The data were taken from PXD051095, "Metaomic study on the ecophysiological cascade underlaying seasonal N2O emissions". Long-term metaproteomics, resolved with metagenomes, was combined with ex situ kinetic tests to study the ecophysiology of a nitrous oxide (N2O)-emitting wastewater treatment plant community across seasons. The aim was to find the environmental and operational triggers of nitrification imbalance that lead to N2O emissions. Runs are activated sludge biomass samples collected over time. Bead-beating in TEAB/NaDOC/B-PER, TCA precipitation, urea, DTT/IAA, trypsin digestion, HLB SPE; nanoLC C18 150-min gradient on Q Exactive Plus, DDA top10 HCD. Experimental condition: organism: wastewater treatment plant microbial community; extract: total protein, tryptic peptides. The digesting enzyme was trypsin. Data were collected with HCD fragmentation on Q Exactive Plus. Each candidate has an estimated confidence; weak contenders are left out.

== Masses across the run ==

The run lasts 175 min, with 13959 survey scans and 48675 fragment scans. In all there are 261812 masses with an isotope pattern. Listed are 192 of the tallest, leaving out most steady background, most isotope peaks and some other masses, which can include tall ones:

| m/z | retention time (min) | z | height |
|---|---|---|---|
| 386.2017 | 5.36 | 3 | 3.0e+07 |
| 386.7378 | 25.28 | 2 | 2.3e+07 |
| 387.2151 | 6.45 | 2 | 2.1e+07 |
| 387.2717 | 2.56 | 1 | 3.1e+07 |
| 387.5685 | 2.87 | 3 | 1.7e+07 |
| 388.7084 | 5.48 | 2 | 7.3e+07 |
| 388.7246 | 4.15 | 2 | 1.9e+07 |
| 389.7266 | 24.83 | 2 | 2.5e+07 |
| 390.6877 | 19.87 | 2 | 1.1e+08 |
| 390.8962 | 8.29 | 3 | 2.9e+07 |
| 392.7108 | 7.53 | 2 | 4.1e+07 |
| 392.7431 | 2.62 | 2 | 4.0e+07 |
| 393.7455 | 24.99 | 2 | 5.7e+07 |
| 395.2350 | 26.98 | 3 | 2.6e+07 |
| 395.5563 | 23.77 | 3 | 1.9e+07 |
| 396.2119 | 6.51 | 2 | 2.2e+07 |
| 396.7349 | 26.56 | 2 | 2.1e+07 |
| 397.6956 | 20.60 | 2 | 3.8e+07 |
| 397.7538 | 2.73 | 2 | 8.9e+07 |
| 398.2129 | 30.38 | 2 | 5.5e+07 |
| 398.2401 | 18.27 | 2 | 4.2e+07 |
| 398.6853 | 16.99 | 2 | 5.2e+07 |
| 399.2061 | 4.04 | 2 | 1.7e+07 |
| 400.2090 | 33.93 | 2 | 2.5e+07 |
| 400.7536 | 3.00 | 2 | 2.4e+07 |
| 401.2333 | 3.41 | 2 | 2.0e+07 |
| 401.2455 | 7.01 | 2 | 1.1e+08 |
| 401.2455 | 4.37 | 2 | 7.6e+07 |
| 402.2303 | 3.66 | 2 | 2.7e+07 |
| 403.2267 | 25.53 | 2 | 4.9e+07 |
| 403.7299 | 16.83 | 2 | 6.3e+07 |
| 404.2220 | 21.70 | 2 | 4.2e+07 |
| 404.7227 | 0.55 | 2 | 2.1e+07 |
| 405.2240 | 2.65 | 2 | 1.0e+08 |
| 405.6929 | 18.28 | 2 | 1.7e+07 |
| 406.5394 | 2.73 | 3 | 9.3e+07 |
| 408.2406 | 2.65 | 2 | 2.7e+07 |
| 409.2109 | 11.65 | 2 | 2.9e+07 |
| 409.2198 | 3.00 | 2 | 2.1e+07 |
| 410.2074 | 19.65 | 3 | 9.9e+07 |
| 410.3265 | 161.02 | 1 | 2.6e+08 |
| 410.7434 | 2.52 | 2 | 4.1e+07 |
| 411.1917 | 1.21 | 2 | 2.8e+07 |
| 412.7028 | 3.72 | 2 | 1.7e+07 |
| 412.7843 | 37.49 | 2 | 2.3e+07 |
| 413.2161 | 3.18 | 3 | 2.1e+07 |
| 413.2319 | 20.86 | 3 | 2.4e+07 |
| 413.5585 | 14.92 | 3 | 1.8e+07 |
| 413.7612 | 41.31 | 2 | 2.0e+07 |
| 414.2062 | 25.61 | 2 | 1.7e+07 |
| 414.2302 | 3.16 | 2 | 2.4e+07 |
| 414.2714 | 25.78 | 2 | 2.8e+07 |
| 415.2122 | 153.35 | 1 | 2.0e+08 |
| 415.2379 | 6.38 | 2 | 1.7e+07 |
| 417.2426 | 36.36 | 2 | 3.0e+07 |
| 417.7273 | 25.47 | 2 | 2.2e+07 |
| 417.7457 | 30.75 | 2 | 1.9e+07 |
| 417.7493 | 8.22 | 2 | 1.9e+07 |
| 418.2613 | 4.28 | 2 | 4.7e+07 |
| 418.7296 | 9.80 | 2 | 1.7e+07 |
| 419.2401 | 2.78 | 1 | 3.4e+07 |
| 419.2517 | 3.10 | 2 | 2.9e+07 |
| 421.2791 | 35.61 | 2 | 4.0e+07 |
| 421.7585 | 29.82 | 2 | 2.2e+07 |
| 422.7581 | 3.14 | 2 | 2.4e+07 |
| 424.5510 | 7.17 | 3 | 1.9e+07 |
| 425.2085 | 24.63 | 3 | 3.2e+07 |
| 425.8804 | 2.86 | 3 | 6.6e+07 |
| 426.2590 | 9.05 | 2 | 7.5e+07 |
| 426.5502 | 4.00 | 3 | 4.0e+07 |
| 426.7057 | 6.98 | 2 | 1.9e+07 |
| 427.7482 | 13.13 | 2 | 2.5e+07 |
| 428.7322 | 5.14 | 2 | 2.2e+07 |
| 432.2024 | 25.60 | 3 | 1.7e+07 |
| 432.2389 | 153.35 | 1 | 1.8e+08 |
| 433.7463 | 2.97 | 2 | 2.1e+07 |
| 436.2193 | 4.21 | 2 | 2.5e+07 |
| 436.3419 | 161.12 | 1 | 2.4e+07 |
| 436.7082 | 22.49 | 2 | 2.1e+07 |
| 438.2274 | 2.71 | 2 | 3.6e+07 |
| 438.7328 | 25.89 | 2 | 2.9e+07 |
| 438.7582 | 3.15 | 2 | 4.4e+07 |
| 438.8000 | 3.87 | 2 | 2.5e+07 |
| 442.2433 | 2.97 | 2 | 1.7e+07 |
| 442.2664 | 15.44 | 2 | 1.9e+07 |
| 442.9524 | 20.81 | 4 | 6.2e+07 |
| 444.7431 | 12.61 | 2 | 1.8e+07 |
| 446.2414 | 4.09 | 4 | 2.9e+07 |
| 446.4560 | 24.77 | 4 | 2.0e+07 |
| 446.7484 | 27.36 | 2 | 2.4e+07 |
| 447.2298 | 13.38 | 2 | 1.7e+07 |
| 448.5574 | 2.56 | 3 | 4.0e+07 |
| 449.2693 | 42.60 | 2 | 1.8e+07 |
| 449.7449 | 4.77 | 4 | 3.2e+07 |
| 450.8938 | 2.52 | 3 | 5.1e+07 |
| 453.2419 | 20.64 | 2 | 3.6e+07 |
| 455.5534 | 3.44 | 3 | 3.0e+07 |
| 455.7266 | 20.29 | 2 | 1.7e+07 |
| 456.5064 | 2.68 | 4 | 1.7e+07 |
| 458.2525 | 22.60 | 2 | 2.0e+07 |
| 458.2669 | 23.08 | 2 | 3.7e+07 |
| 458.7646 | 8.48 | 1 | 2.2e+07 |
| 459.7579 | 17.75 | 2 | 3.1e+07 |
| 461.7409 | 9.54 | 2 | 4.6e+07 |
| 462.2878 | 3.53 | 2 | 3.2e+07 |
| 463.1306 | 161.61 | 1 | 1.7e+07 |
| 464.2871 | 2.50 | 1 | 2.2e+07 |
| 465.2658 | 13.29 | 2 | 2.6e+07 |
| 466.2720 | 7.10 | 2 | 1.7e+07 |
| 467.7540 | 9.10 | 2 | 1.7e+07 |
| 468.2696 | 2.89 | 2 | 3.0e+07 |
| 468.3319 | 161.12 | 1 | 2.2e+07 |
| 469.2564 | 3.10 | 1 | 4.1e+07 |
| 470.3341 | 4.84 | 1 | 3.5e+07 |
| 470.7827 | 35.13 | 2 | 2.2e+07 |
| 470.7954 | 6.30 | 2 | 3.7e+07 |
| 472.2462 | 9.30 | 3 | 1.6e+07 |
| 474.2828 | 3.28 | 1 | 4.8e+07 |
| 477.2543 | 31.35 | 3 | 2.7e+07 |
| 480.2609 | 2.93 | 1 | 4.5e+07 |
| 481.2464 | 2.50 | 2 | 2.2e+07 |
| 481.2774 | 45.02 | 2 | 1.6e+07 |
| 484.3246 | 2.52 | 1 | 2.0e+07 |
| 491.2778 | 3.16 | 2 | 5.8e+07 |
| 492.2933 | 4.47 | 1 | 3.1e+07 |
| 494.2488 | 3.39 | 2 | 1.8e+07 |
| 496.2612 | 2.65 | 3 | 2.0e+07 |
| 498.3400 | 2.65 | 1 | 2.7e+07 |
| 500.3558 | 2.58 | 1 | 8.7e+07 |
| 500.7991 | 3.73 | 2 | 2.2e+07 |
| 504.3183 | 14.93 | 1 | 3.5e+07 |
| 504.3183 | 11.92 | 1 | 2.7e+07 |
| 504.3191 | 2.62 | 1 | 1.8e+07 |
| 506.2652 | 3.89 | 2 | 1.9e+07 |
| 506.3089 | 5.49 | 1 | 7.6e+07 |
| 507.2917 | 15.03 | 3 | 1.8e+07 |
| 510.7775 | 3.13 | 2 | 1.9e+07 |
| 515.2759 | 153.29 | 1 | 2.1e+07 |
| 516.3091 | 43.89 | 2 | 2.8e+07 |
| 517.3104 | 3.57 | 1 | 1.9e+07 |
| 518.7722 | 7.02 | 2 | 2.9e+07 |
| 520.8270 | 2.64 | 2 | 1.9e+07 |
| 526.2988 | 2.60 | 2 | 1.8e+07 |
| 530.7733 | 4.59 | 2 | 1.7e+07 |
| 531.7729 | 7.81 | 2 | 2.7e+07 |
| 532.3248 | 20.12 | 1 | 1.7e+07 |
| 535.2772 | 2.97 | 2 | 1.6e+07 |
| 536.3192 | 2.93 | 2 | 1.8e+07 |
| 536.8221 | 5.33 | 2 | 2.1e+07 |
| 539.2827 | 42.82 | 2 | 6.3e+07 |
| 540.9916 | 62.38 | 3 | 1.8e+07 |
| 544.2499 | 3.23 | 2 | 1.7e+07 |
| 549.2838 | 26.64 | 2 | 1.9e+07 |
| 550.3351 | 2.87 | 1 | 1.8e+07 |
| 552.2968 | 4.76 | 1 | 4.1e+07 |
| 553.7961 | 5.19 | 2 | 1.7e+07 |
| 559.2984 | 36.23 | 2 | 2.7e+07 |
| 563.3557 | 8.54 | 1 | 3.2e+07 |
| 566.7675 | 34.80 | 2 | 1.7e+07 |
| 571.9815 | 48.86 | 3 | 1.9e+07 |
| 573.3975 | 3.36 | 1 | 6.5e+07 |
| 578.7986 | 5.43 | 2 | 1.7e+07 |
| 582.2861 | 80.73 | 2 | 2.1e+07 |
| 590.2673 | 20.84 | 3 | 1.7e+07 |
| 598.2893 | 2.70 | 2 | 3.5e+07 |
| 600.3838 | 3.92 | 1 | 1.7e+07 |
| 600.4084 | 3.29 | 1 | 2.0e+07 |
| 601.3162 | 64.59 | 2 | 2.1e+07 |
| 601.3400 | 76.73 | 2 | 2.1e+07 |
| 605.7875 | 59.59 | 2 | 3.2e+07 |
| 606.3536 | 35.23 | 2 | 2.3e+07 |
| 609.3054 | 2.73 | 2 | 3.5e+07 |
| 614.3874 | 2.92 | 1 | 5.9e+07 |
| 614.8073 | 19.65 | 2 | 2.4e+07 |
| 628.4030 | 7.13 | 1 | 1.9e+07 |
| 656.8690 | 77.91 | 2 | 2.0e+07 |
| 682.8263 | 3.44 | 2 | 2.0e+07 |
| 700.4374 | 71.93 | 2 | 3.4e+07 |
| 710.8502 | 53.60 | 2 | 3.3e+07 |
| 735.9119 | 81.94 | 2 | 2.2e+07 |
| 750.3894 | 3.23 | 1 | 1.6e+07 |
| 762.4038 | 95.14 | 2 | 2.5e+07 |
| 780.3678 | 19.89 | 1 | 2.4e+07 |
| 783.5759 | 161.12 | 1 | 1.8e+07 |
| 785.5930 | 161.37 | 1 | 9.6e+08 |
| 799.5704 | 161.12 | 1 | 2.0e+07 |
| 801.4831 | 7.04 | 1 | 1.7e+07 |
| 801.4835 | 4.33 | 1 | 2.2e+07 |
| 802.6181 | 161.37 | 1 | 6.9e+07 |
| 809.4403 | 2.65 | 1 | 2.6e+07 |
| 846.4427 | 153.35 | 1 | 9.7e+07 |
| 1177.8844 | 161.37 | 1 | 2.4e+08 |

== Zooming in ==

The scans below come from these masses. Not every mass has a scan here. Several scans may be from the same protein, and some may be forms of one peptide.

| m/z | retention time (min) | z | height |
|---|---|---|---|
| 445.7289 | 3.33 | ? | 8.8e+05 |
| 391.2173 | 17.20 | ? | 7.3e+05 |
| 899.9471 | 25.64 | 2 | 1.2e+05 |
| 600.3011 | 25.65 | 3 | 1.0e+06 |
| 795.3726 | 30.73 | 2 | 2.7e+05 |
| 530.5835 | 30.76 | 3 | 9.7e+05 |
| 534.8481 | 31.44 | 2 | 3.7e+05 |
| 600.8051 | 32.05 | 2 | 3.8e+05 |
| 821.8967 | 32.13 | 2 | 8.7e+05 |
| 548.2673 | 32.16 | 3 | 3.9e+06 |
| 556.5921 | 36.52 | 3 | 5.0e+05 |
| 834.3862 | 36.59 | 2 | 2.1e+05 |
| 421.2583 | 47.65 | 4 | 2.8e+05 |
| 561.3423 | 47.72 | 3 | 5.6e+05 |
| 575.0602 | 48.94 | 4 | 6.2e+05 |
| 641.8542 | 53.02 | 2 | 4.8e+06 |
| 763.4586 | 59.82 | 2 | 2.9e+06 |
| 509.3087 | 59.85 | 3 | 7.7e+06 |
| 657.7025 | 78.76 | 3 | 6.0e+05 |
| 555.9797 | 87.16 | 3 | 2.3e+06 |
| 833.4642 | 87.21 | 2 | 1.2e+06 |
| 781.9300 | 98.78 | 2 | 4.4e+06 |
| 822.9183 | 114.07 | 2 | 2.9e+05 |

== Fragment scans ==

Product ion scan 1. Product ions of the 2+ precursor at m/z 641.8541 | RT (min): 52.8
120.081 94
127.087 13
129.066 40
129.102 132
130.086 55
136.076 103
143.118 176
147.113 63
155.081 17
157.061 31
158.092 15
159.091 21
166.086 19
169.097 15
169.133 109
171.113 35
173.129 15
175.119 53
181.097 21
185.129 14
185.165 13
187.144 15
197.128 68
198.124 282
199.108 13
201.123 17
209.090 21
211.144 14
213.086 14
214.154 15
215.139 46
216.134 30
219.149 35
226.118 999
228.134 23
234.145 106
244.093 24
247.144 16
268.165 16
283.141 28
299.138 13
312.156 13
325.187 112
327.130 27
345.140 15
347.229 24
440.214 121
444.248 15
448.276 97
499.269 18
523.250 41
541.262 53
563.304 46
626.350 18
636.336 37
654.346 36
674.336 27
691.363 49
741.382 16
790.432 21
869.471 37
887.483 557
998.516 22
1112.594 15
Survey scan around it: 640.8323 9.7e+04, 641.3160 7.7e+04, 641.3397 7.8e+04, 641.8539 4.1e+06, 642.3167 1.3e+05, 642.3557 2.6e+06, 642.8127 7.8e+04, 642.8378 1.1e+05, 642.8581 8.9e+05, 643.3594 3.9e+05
Fragment ions: 147.113 [y1 +K], 234.145 [y2 +S], 347.229 [y3 +L], 448.276 [y4 +T], 563.304 [y5 +D], 691.363 [y6 +Q], 790.432 [y7 +V], 887.483 [y8 +P], 444.248 [y8²⁺], 1112.594 [y10 +PQ], 171.113 [b2 +GL], 268.165 [b3 +P], 129.102 [y1-H2O], 130.086 [y1-NH3], 216.134 [y2-H2O], 674.336 [y6-NH3], 869.471 [y8-H2O], 998.516 [y9-NH3], 499.269 [y9-H2O²⁺], 143.118 [a2], 325.187 [int QPV], 327.130 [int QDT-H2O], 345.140 [int QDT], 440.214 [int PVQD], 541.262 [int PVQDT], 654.346 [int PVQDTL]
Leading candidate: GLPQPVQDTLSK, 99%
Source protein: 3-alpha-(Or 20-beta)-hydroxysteroid dehydrogenase (fabG3, A0A080LSU5, Candidatus Accumulibacter)

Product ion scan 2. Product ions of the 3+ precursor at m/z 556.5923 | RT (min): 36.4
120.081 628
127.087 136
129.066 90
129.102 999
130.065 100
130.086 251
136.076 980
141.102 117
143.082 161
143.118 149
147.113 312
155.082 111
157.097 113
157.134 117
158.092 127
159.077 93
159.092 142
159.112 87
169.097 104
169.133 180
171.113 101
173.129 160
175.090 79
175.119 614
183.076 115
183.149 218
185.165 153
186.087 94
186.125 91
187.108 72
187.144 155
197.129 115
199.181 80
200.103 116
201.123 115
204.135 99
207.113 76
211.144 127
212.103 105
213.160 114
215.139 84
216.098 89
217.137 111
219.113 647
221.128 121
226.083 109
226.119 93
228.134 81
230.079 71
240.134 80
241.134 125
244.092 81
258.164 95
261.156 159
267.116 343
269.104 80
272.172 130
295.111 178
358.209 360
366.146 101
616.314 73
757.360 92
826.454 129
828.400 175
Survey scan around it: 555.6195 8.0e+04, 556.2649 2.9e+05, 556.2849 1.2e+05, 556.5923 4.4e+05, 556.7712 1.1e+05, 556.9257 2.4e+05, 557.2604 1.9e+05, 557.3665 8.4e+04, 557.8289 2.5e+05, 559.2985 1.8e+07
Fragment ions: 175.119 [y1 +R], 757.360 [y6], 828.400 [y7 +A], 143.082 [b2 +AA], 158.092 [y1-NH3], 136.076 [imm Y]
Leading candidate: AANESVMHAGQYAYR, 90%
Source protein: Large ribosomal subunit protein bL20 (rplT, R4Z5C7, Candidatus Neomicrothrix)

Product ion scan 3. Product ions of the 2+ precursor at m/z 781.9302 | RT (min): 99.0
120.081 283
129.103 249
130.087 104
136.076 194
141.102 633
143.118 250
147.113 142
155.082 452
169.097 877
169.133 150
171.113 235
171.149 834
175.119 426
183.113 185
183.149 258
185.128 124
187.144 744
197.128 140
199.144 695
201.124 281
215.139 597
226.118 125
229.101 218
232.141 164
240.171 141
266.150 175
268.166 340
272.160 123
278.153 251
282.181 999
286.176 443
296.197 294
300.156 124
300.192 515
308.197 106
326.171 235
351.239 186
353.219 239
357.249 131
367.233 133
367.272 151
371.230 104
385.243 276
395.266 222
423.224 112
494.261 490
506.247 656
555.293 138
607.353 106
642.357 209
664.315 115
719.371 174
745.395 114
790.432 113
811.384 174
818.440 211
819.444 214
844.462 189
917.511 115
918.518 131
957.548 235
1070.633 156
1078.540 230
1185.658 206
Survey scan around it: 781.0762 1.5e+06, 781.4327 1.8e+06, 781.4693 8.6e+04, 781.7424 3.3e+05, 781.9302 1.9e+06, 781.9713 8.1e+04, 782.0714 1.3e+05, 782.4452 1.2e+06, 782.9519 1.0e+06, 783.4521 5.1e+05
Fragment ions: 147.113 [y1 +K], 278.153 [y2 +M], 506.247 [y4 +PM], 664.315 [y6 +GT], 811.384 [y7 +F], 1078.540 [y10 +PGI], 199.144 [b2 +VV], 300.192 [b3 +T], 129.103 [y1-H2O], 130.087 [y1-NH3], 282.181 [b3-H2O], 395.266 [b4-H2O], 171.149 [a2], 226.118 [int APG], 268.166 [int PGI], 286.176 [int TIA], 385.243 [int VTIA], 120.081 [imm F]
Leading candidate: VVTIAPGIFGTPMMK with an M+1 precursor, 99%
Source protein: 3-alpha-(Or 20-beta)-hydroxysteroid dehydrogenase (fabG3, A0A080LSU5, Candidatus Accumulibacter)

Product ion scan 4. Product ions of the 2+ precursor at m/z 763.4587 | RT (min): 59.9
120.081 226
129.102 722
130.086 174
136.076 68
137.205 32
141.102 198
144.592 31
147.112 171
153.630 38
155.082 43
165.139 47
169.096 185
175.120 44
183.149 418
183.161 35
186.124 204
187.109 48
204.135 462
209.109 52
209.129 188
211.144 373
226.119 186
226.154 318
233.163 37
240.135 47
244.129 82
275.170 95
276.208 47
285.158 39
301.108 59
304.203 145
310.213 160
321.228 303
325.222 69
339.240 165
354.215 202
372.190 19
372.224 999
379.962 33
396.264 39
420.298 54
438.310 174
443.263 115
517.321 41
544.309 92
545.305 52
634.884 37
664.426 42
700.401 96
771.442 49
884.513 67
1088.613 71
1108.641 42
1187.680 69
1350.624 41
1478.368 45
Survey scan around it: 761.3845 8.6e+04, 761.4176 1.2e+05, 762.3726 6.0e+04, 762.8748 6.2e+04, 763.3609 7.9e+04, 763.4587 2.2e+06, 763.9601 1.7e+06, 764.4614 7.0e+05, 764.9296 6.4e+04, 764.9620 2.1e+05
Fragment ions: 147.112 [y1 +K], 204.135 [y2 +G], 275.170 [y3 +A], 372.224 [y4 +P], 443.263 [y5 +A], 544.309 [y6 +T], 700.401 [y8 +GV], 771.442 [y9 +A], 884.513 [y10 +I], 1088.613 [y12 +GF], 1187.680 [y13 +V], 226.154 [b2 +KP], 339.240 [b3 +I], 438.310 [b4 +V], 129.102 [y1-H2O], 130.086 [y1-NH3], 186.124 [y2-H2O], 187.109 [y2-NH3], 354.215 [y4-H2O], 209.129 [b2-NH3], 321.228 [b3-H2O], 420.298 [b4-H2O], 141.102 [int AP-CO], 169.096 [int AP], 183.149 [int PI-CO], 211.144 [int PI], 226.119 [int PAG], 240.135 [int APA], 310.213 [int PIV], 120.081 [imm F]
Leading candidate: KPIVGFIAGVTAPAGK, 99%
Source protein: Succinate--CoA ligase [ADP-forming] subunit alpha (sucD, A0A5S4EK26, Candidatus Accumulibacter)

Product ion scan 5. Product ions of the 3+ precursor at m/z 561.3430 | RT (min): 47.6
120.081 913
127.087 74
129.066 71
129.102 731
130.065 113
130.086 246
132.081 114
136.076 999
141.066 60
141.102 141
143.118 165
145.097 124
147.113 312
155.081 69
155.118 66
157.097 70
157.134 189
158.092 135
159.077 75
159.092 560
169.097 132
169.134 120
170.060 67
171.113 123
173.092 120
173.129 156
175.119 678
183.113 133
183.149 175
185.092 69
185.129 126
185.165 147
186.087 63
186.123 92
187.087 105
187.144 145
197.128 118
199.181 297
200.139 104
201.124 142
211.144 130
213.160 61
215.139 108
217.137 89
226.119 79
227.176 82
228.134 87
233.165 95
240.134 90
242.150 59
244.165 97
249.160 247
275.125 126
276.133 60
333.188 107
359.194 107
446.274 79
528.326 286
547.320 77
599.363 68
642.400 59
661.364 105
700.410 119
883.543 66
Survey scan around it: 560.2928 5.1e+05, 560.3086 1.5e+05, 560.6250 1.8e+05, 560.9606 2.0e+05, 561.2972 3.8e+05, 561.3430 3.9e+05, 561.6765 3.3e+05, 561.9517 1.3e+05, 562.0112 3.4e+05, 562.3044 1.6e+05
Against scan 4, the neutral mass is about 156.10 Da heavier. Shifted by that mass: scan 4's y4 to 528.326 (y5 here), y5 to 599.363 (y6 here), y6 to 700.410 (y7 here).
Fragment ions: 175.119 [y1 +R], 528.326 [y5], 599.363 [y6 +A], 700.410 [y7 +T], 642.400 [b6], 883.543 [b9 +IAG], 158.092 [y1-NH3], 211.144 [b4-NH3²⁺], 226.119 [int PAG], 228.134 [int AGV], 240.134 [int APA], 242.150 [int IAG], 120.081 [imm F]
Leading candidate: KPIVGFIAGVTAPAGKR, 90%
Source protein: Succinate--CoA ligase [ADP-forming] subunit alpha (sucD, A0A5S4EK26, Candidatus Accumulibacter)

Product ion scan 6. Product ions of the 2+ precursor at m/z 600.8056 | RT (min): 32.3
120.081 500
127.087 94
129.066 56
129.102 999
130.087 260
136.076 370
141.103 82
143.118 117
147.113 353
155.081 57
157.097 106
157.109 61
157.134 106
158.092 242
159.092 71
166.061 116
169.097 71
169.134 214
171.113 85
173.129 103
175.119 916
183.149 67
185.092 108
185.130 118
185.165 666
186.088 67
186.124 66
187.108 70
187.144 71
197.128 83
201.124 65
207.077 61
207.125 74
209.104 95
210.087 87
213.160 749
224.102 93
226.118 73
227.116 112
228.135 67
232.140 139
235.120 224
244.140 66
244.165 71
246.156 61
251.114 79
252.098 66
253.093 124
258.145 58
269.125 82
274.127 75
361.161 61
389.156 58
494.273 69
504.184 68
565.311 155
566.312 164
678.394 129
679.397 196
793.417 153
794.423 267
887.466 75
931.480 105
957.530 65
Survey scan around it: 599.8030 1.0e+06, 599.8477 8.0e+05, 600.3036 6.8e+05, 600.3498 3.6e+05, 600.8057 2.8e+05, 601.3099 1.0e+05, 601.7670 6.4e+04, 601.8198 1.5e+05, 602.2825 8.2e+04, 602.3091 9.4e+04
Fragment ions: 175.119 [y1 +R], 246.156 [y2 +A], 494.273 [y4 +TF], 565.311 [y5 +A], 678.394 [y6 +L], 793.417 [y7 +D], 269.125 [b3 +NGP], 157.109 [y1-H2O], 158.092 [y1-NH3], 251.114 [b3-H2O], 252.098 [b3-NH3], 389.156 [b4-NH3], 504.184 [b5-NH3], 120.081 [imm F], 566.312 [y5 13C], 679.397 [y6 13C], 794.423 [y7 13C]
Leading candidate: NGPHDLATFAR with an M+2 precursor, 99%
Source protein: 3-alpha-(Or 20-beta)-hydroxysteroid dehydrogenase (fabG3, A0A080LSU5, Candidatus Accumulibacter)

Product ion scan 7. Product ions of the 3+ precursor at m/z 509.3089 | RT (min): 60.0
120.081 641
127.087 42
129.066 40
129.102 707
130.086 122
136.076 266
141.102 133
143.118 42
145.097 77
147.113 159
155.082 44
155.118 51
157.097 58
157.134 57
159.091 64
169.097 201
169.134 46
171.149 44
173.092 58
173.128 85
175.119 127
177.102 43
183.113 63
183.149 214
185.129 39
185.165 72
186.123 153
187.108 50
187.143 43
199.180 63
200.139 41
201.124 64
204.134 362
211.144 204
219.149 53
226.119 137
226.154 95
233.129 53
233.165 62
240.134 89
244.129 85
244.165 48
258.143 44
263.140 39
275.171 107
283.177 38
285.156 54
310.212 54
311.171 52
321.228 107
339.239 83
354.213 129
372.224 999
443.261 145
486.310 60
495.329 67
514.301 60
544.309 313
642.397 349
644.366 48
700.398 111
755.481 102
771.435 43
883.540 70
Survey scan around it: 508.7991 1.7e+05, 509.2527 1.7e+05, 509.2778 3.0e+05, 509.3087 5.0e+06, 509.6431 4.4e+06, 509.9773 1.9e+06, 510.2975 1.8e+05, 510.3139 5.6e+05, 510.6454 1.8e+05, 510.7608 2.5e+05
Same neutral mass as scan 4, in a different charge state and at about the same time. Shared peaks include that scan's y1, y2, y3, y4, y5, y6, y8 and y9.
Fragment ions: 147.113 [y1 +K], 204.134 [y2 +G], 275.171 [y3 +A], 372.224 [y4 +P], 443.261 [y5 +A], 544.309 [y6 +T], 700.398 [y8 +GV], 771.435 [y9 +A], 226.154 [b2 +KP], 339.239 [b3 +I], 495.329 [b5 +VG], 642.397 [b6 +F], 755.481 [b7 +I], 883.540 [b9 +AG], 129.102 [y1-H2O], 130.086 [y1-NH3], 186.123 [y2-H2O], 187.108 [y2-NH3], 258.143 [y3-NH3], 354.213 [y4-H2O], 321.228 [b3-H2O], 211.144 [b4-NH3²⁺], 129.066 [int AG], 141.102 [int AP-CO], 145.097 [int TA-CO], 155.082 [int TA-H2O], 157.097 [int VG], 157.134 [int IA-CO], 169.097 [int AP], 173.092 [int TA], 173.128 [int VT-CO], 183.113 [int VT-H2O], 185.129 [int IA], 201.124 [int VT], 226.119 [int PAG], 240.134 [int APA], 310.212 [int PIV], 514.301 [int PIVGF], 120.081 [imm F]
Leading candidate: KPIVGFIAGVTAPAGK, 99%
Source protein: Succinate--CoA ligase [ADP-forming] subunit alpha (sucD, A0A5S4EK26, Candidatus Accumulibacter)

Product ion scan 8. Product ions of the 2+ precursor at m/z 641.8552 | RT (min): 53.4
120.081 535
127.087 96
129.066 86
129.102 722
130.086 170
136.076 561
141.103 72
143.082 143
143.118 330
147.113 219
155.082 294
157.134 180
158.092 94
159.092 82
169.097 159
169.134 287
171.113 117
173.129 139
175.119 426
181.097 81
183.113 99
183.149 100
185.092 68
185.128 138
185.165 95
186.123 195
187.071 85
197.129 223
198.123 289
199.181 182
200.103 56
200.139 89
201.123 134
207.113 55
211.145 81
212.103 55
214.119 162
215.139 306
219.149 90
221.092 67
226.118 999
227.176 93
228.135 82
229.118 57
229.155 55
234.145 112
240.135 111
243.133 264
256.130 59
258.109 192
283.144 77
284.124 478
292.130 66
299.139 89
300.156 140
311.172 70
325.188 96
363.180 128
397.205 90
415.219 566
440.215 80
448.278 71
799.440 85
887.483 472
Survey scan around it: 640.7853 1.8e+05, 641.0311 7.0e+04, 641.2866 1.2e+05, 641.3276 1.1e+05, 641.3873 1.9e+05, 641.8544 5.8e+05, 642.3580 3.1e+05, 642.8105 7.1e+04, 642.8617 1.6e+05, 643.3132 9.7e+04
Same precursor as scan 1. Shared peaks include that scan's b2, y1, y2, y4 and y8.
Fragment ions: 147.113 [y1 +K], 234.145 [y2 +S], 448.278 [y4 +TL], 887.483 [y8], 171.113 [b2 +GL], 129.102 [y1-H2O], 130.086 [y1-NH3], 143.118 [a2]
Leading candidate: GLPQPVQDTLSK, 90%
Source protein: 3-alpha-(Or 20-beta)-hydroxysteroid dehydrogenase (fabG3, A0A080LSU5, Candidatus Accumulibacter)

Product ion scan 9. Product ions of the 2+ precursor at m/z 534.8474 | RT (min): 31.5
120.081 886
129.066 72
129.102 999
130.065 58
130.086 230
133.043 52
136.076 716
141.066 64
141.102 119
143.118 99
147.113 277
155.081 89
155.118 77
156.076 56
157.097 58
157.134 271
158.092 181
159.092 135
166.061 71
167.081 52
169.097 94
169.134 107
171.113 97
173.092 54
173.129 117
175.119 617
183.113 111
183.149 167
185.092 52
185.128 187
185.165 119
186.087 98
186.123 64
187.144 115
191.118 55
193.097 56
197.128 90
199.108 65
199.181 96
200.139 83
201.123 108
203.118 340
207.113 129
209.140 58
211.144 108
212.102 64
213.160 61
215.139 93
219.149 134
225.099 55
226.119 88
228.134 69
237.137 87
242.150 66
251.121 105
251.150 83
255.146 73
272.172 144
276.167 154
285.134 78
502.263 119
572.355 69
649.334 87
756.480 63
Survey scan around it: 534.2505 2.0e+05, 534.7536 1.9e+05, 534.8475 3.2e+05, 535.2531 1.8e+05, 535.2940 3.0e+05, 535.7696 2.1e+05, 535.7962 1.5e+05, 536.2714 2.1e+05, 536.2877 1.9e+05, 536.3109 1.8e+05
Fragment ions: 175.119 [y1 +R], 572.355 [y6], 756.480 [y8 +AL], 200.139 [b2 +KA], 158.092 [y1-NH3], 183.113 [b2-NH3]
Leading candidate: KAIALVLAGGR, 90%
Source protein: Glucose-1-phosphate adenylyltransferase (glgC, A0ABX1TWW2, Candidatus Accumulibacter)

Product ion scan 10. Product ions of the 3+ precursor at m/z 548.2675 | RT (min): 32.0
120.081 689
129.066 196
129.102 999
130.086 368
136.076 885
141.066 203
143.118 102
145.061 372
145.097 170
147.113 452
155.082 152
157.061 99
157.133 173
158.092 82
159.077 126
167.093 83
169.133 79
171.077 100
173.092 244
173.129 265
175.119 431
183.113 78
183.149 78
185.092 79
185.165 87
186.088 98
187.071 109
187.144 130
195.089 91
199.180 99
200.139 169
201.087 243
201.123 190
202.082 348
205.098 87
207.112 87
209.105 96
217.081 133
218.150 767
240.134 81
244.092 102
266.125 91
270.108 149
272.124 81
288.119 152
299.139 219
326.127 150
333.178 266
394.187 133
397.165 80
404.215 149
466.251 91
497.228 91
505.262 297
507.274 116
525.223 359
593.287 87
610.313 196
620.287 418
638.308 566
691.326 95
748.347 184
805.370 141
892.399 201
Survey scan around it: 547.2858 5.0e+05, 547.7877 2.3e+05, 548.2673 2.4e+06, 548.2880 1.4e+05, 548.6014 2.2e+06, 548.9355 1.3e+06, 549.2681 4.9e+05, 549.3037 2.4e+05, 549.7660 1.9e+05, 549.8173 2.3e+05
Fragment ions: 147.113 [y1 +K], 218.150 [y2 +A], 333.178 [y3 +D], 167.093 [y3²⁺], 404.215 [y4 +A], 505.262 [y5 +T], 620.287 [y6 +D], 691.326 [y7 +A], 748.347 [y8 +G], 805.370 [y9 +G], 892.399 [y10 +S], 326.127 [b3 +MGH], 397.165 [b4 +A], 525.223 [b6 +GA], 638.308 [b7 +L], 129.102 [y1-H2O], 130.086 [y1-NH3], 200.139 [y2-H2O], 201.123 [y2-NH3], 394.187 [y9-H2O²⁺], 497.228 [a6], 610.313 [a7], 186.088 [int GGA], 202.082 [int SGG], 244.092 [int GAD], 266.125 [int GHA], 270.108 [int ADT-H2O], 288.119 [int ADT]
Leading candidate: MGHAGALISGGADTADAK, 99%
Source protein: Succinate--CoA ligase [ADP-forming] subunit alpha (sucD, A0A5S4EK26, Candidatus Accumulibacter)

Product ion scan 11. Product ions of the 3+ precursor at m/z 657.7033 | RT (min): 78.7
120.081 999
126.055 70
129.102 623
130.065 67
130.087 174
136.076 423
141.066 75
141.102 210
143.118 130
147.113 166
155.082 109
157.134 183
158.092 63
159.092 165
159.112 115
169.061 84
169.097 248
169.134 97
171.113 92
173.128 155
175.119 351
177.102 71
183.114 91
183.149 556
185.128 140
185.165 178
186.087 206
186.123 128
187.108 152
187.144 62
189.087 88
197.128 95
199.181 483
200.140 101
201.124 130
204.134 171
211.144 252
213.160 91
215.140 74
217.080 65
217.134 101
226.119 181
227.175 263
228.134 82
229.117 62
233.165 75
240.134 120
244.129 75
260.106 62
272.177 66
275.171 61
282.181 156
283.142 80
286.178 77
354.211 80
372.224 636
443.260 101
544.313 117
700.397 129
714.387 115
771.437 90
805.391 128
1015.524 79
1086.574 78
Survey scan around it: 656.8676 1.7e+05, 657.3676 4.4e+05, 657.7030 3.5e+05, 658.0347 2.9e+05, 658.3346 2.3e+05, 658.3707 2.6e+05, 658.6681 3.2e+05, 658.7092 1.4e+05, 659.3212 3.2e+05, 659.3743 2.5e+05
Fragment ions: 147.113 [y1 +K], 204.134 [y2 +G], 275.171 [y3 +A], 372.224 [y4 +P], 443.260 [y5 +A], 544.313 [y6 +T], 700.397 [y8 +GV], 771.437 [y9 +A], 186.087 [b2 +AN], 1086.574 [b10], 129.102 [y1-H2O], 130.087 [y1-NH3], 186.123 [y2-H2O], 187.108 [y2-NH3], 354.211 [y4-H2O], 169.061 [b2-NH3], 158.092 [a2], 226.119 [int PAG], 228.134 [int AGV], 240.134 [int APA], 120.081 [imm F]
Leading candidate: ANMQKPIVGFIAGVTAPAGK with an M+1 precursor, 99%
Source protein: Succinate--CoA ligase [ADP-forming] subunit alpha (sucD, A0A5S4EK26, Candidatus Accumulibacter)

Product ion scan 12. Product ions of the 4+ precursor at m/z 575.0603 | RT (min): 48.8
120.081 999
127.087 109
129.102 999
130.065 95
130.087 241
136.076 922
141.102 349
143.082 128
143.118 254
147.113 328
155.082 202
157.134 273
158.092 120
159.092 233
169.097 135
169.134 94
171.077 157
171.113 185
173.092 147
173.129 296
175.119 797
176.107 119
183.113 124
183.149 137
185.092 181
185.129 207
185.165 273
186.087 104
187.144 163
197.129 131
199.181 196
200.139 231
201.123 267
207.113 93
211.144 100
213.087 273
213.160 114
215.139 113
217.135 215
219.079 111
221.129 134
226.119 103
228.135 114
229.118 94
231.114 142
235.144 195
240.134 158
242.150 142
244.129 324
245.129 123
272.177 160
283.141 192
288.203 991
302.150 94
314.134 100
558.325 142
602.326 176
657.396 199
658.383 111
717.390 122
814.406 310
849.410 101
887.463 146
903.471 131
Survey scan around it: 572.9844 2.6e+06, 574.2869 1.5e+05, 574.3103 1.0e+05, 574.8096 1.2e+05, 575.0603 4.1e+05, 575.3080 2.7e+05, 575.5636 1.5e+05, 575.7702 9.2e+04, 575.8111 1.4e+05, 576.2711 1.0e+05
Fragment ions: 175.119 [y1 +R], 288.203 [y2 +I], 602.326 [y5 +QGE], 814.406 [y7 +PD], 558.325 [b6], 657.396 [b7 +V], 158.092 [y1-NH3], 903.471 [b18-NH3²⁺]
Leading candidate: KTASGIVIPDAATEKPDQGEIR with an M+1 precursor, 90%
Source protein: Co-chaperonin GroES (groES, A0ABX1TY81, Candidatus Accumulibacter)

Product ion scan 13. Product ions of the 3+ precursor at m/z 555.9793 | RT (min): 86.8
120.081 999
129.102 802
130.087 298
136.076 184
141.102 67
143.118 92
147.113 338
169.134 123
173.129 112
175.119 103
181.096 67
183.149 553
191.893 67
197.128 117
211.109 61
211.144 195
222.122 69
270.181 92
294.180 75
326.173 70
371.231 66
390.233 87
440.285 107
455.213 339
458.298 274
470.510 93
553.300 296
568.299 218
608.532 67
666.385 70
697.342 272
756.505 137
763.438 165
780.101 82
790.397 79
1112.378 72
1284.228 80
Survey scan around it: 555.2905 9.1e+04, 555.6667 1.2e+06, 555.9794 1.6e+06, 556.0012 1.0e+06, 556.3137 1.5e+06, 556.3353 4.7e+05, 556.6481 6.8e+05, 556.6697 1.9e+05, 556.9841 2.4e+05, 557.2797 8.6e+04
Fragment ions: 147.113 [y1 +K], 390.233 [y4 +GSV], 553.300 [y5 +Y], 666.385 [y6 +I], 763.438 [y7 +P], 129.102 [y1-H2O], 130.087 [y1-NH3], 120.081 [b3-H2O²⁺], 136.076 [imm Y]
Leading candidate: KAGESIFGIPIYGSVK, 90%
Source protein: Succinate--CoA ligase [ADP-forming] subunit alpha (sucD, A0A5S4EK26, Candidatus Accumulibacter)

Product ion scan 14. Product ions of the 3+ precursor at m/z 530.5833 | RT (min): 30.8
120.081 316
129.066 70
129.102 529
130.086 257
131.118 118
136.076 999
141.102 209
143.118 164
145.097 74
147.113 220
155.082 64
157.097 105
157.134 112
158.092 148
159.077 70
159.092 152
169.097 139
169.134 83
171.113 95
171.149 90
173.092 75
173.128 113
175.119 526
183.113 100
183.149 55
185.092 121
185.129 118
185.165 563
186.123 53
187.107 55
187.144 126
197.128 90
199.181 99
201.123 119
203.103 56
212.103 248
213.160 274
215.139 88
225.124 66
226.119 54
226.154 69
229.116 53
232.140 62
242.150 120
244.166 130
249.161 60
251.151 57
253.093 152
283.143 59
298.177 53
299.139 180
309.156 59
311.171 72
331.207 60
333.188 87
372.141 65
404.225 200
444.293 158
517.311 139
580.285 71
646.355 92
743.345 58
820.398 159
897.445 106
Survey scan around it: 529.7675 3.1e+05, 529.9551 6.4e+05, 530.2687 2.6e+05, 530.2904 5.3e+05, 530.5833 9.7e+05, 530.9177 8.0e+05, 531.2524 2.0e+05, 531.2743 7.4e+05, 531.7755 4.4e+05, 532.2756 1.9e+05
Fragment ions: 175.119 [y1 +R], 232.140 [y2 +G], 333.188 [y3 +T], 404.225 [y4 +A], 517.311 [y5 +I], 646.355 [y6 +E], 158.092 [y1-NH3], 299.139 [a2], 136.076 [imm Y]
Leading candidate: YYHDHEVEIATGR, 99%
Source protein: DUF1264 domain-containing protein (NIDE4058, D8P895, Nitrospira defluvii)

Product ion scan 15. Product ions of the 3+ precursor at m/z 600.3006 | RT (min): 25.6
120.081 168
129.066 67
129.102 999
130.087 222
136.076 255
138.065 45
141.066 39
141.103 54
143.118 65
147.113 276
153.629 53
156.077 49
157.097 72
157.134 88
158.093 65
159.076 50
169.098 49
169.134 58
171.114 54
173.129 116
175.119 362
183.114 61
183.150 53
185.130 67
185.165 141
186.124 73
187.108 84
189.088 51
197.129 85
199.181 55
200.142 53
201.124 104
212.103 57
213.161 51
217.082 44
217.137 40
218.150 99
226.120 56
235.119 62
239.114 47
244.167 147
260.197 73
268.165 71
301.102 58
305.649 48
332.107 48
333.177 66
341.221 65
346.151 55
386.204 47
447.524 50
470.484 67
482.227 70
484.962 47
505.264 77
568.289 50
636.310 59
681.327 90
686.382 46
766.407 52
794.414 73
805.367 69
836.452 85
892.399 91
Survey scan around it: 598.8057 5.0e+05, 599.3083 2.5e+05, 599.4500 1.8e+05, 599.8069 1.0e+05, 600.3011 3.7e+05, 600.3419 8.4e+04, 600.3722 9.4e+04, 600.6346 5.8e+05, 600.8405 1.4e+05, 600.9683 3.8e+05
Compared with scan 10, the neutral mass is about 156.10 Da heavier. Recurring here: that scan's y1, y2, y3, y5, y9 and y10. Shifted by that mass: that scan's b3 to 482.227 (b4 here), b6 to 681.327 (b7 here), b7 to 794.414 (b8 here).
Fragment ions: 147.113 [y1 +K], 218.150 [y2 +A], 333.177 [y3 +D], 505.264 [y5 +TA], 805.367 [y9], 892.399 [y10 +S], 482.227 [b4], 305.649 [b6²⁺ +AG], 681.327 [b7 +A], 794.414 [b8 +L], 129.102 [y1-H2O], 130.087 [y1-NH3], 200.142 [y2-H2O], 201.124 [y2-NH3], 386.204 [y4-H2O]
Leading candidate: RMGHAGALISGGADTADAK, 99%
Source protein: Succinate--CoA ligase [ADP-forming] subunit alpha (sucD, A0A5S4EK26, Candidatus Accumulibacter)

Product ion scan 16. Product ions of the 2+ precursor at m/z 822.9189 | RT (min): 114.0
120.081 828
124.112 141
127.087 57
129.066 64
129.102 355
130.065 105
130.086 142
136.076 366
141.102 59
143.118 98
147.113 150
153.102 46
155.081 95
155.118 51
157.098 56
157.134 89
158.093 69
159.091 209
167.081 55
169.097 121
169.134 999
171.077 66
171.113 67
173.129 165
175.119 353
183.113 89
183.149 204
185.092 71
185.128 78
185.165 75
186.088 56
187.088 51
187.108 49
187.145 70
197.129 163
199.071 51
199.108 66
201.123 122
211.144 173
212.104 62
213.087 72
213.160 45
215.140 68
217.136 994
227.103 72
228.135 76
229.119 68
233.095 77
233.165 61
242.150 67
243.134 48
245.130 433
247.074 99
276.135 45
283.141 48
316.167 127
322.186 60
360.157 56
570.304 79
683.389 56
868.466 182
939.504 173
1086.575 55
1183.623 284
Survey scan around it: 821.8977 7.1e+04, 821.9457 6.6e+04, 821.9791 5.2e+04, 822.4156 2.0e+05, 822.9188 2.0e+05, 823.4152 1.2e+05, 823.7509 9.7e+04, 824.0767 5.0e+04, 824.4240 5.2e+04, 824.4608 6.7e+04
Fragment ions: 175.119 [y1 +R], 322.186 [y2 +F], 570.304 [y4 +TF], 683.389 [y5 +L], 868.466 [y7 +GQ], 939.504 [y8 +A], 1086.575 [y9 +F], 1183.623 [y10 +P], 245.130 [b2 +IM], 158.093 [y1-NH3], 217.136 [a2], 276.135 [int FAG], 316.167 [int PFA], 360.157 [int DPF], 120.081 [imm F]
Leading candidate: IMTDPFAGQLTFFR with an M+1 precursor, 99%
Source protein: Elongation factor G (fusA, D8PCU9, Nitrospira defluvii)

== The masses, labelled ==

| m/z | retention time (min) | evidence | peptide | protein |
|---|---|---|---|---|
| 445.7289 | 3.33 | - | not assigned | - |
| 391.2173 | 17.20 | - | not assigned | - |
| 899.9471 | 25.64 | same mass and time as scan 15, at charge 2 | RMGHAGALISGGADTADAK | sucD |
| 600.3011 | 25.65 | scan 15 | RMGHAGALISGGADTADAK | sucD |
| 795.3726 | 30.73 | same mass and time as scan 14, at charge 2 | YYHDHEVEIATGR | DUF1264 domain-containing protein (D8P895) |
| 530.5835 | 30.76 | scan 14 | YYHDHEVEIATGR | DUF1264 domain-containing protein (D8P895) |
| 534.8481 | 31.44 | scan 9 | KAIALVLAGGR | glgC |
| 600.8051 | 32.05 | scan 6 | NGPHDLATFAR with an M+2 precursor | fabG3 |
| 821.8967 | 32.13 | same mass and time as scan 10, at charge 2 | MGHAGALISGGADTADAK | sucD |
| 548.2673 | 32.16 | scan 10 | MGHAGALISGGADTADAK | sucD |
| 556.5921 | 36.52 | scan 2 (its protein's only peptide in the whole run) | AANESVMHAGQYAYR | rplT (rests on one peptide) |
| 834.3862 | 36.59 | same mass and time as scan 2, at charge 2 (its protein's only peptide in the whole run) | AANESVMHAGQYAYR | rplT (rests on one peptide) |
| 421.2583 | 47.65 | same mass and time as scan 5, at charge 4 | KPIVGFIAGVTAPAGKR | sucD |
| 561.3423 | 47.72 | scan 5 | KPIVGFIAGVTAPAGKR | sucD |
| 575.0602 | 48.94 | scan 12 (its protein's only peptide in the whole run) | KTASGIVIPDAATEKPDQGEIR with an M+1 precursor | groES (rests on one peptide) |
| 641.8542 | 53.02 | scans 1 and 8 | GLPQPVQDTLSK | fabG3 |
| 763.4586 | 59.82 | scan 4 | KPIVGFIAGVTAPAGK | sucD |
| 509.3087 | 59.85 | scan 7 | KPIVGFIAGVTAPAGK | sucD |
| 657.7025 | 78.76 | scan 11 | ANMQKPIVGFIAGVTAPAGK with an M+1 precursor | sucD |
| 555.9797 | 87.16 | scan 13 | KAGESIFGIPIYGSVK | sucD |
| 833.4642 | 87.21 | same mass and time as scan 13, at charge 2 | KAGESIFGIPIYGSVK | sucD |
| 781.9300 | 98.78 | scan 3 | VVTIAPGIFGTPMMK with an M+1 precursor | fabG3 |
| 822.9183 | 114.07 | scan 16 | IMTDPFAGQLTFFR with an M+1 precursor | fusA |

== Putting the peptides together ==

- Scans 1, 3, 6 and 8: 3 peptides of 3-alpha-(Or 20-beta)-hydroxysteroid dehydrogenase (fabG3, A0A080LSU5, Candidatus Accumulibacter). These scans cover residues 99-109 and 186-212 of its 255 residues.
- Scans 4, 5, 7, 10, 11, 13 and 15: 6 peptides of Succinate--CoA ligase [ADP-forming] subunit alpha (sucD, A0A5S4EK26, Candidatus Accumulibacter). These scans cover residues 46-61 and 233-271 of its 297 residues.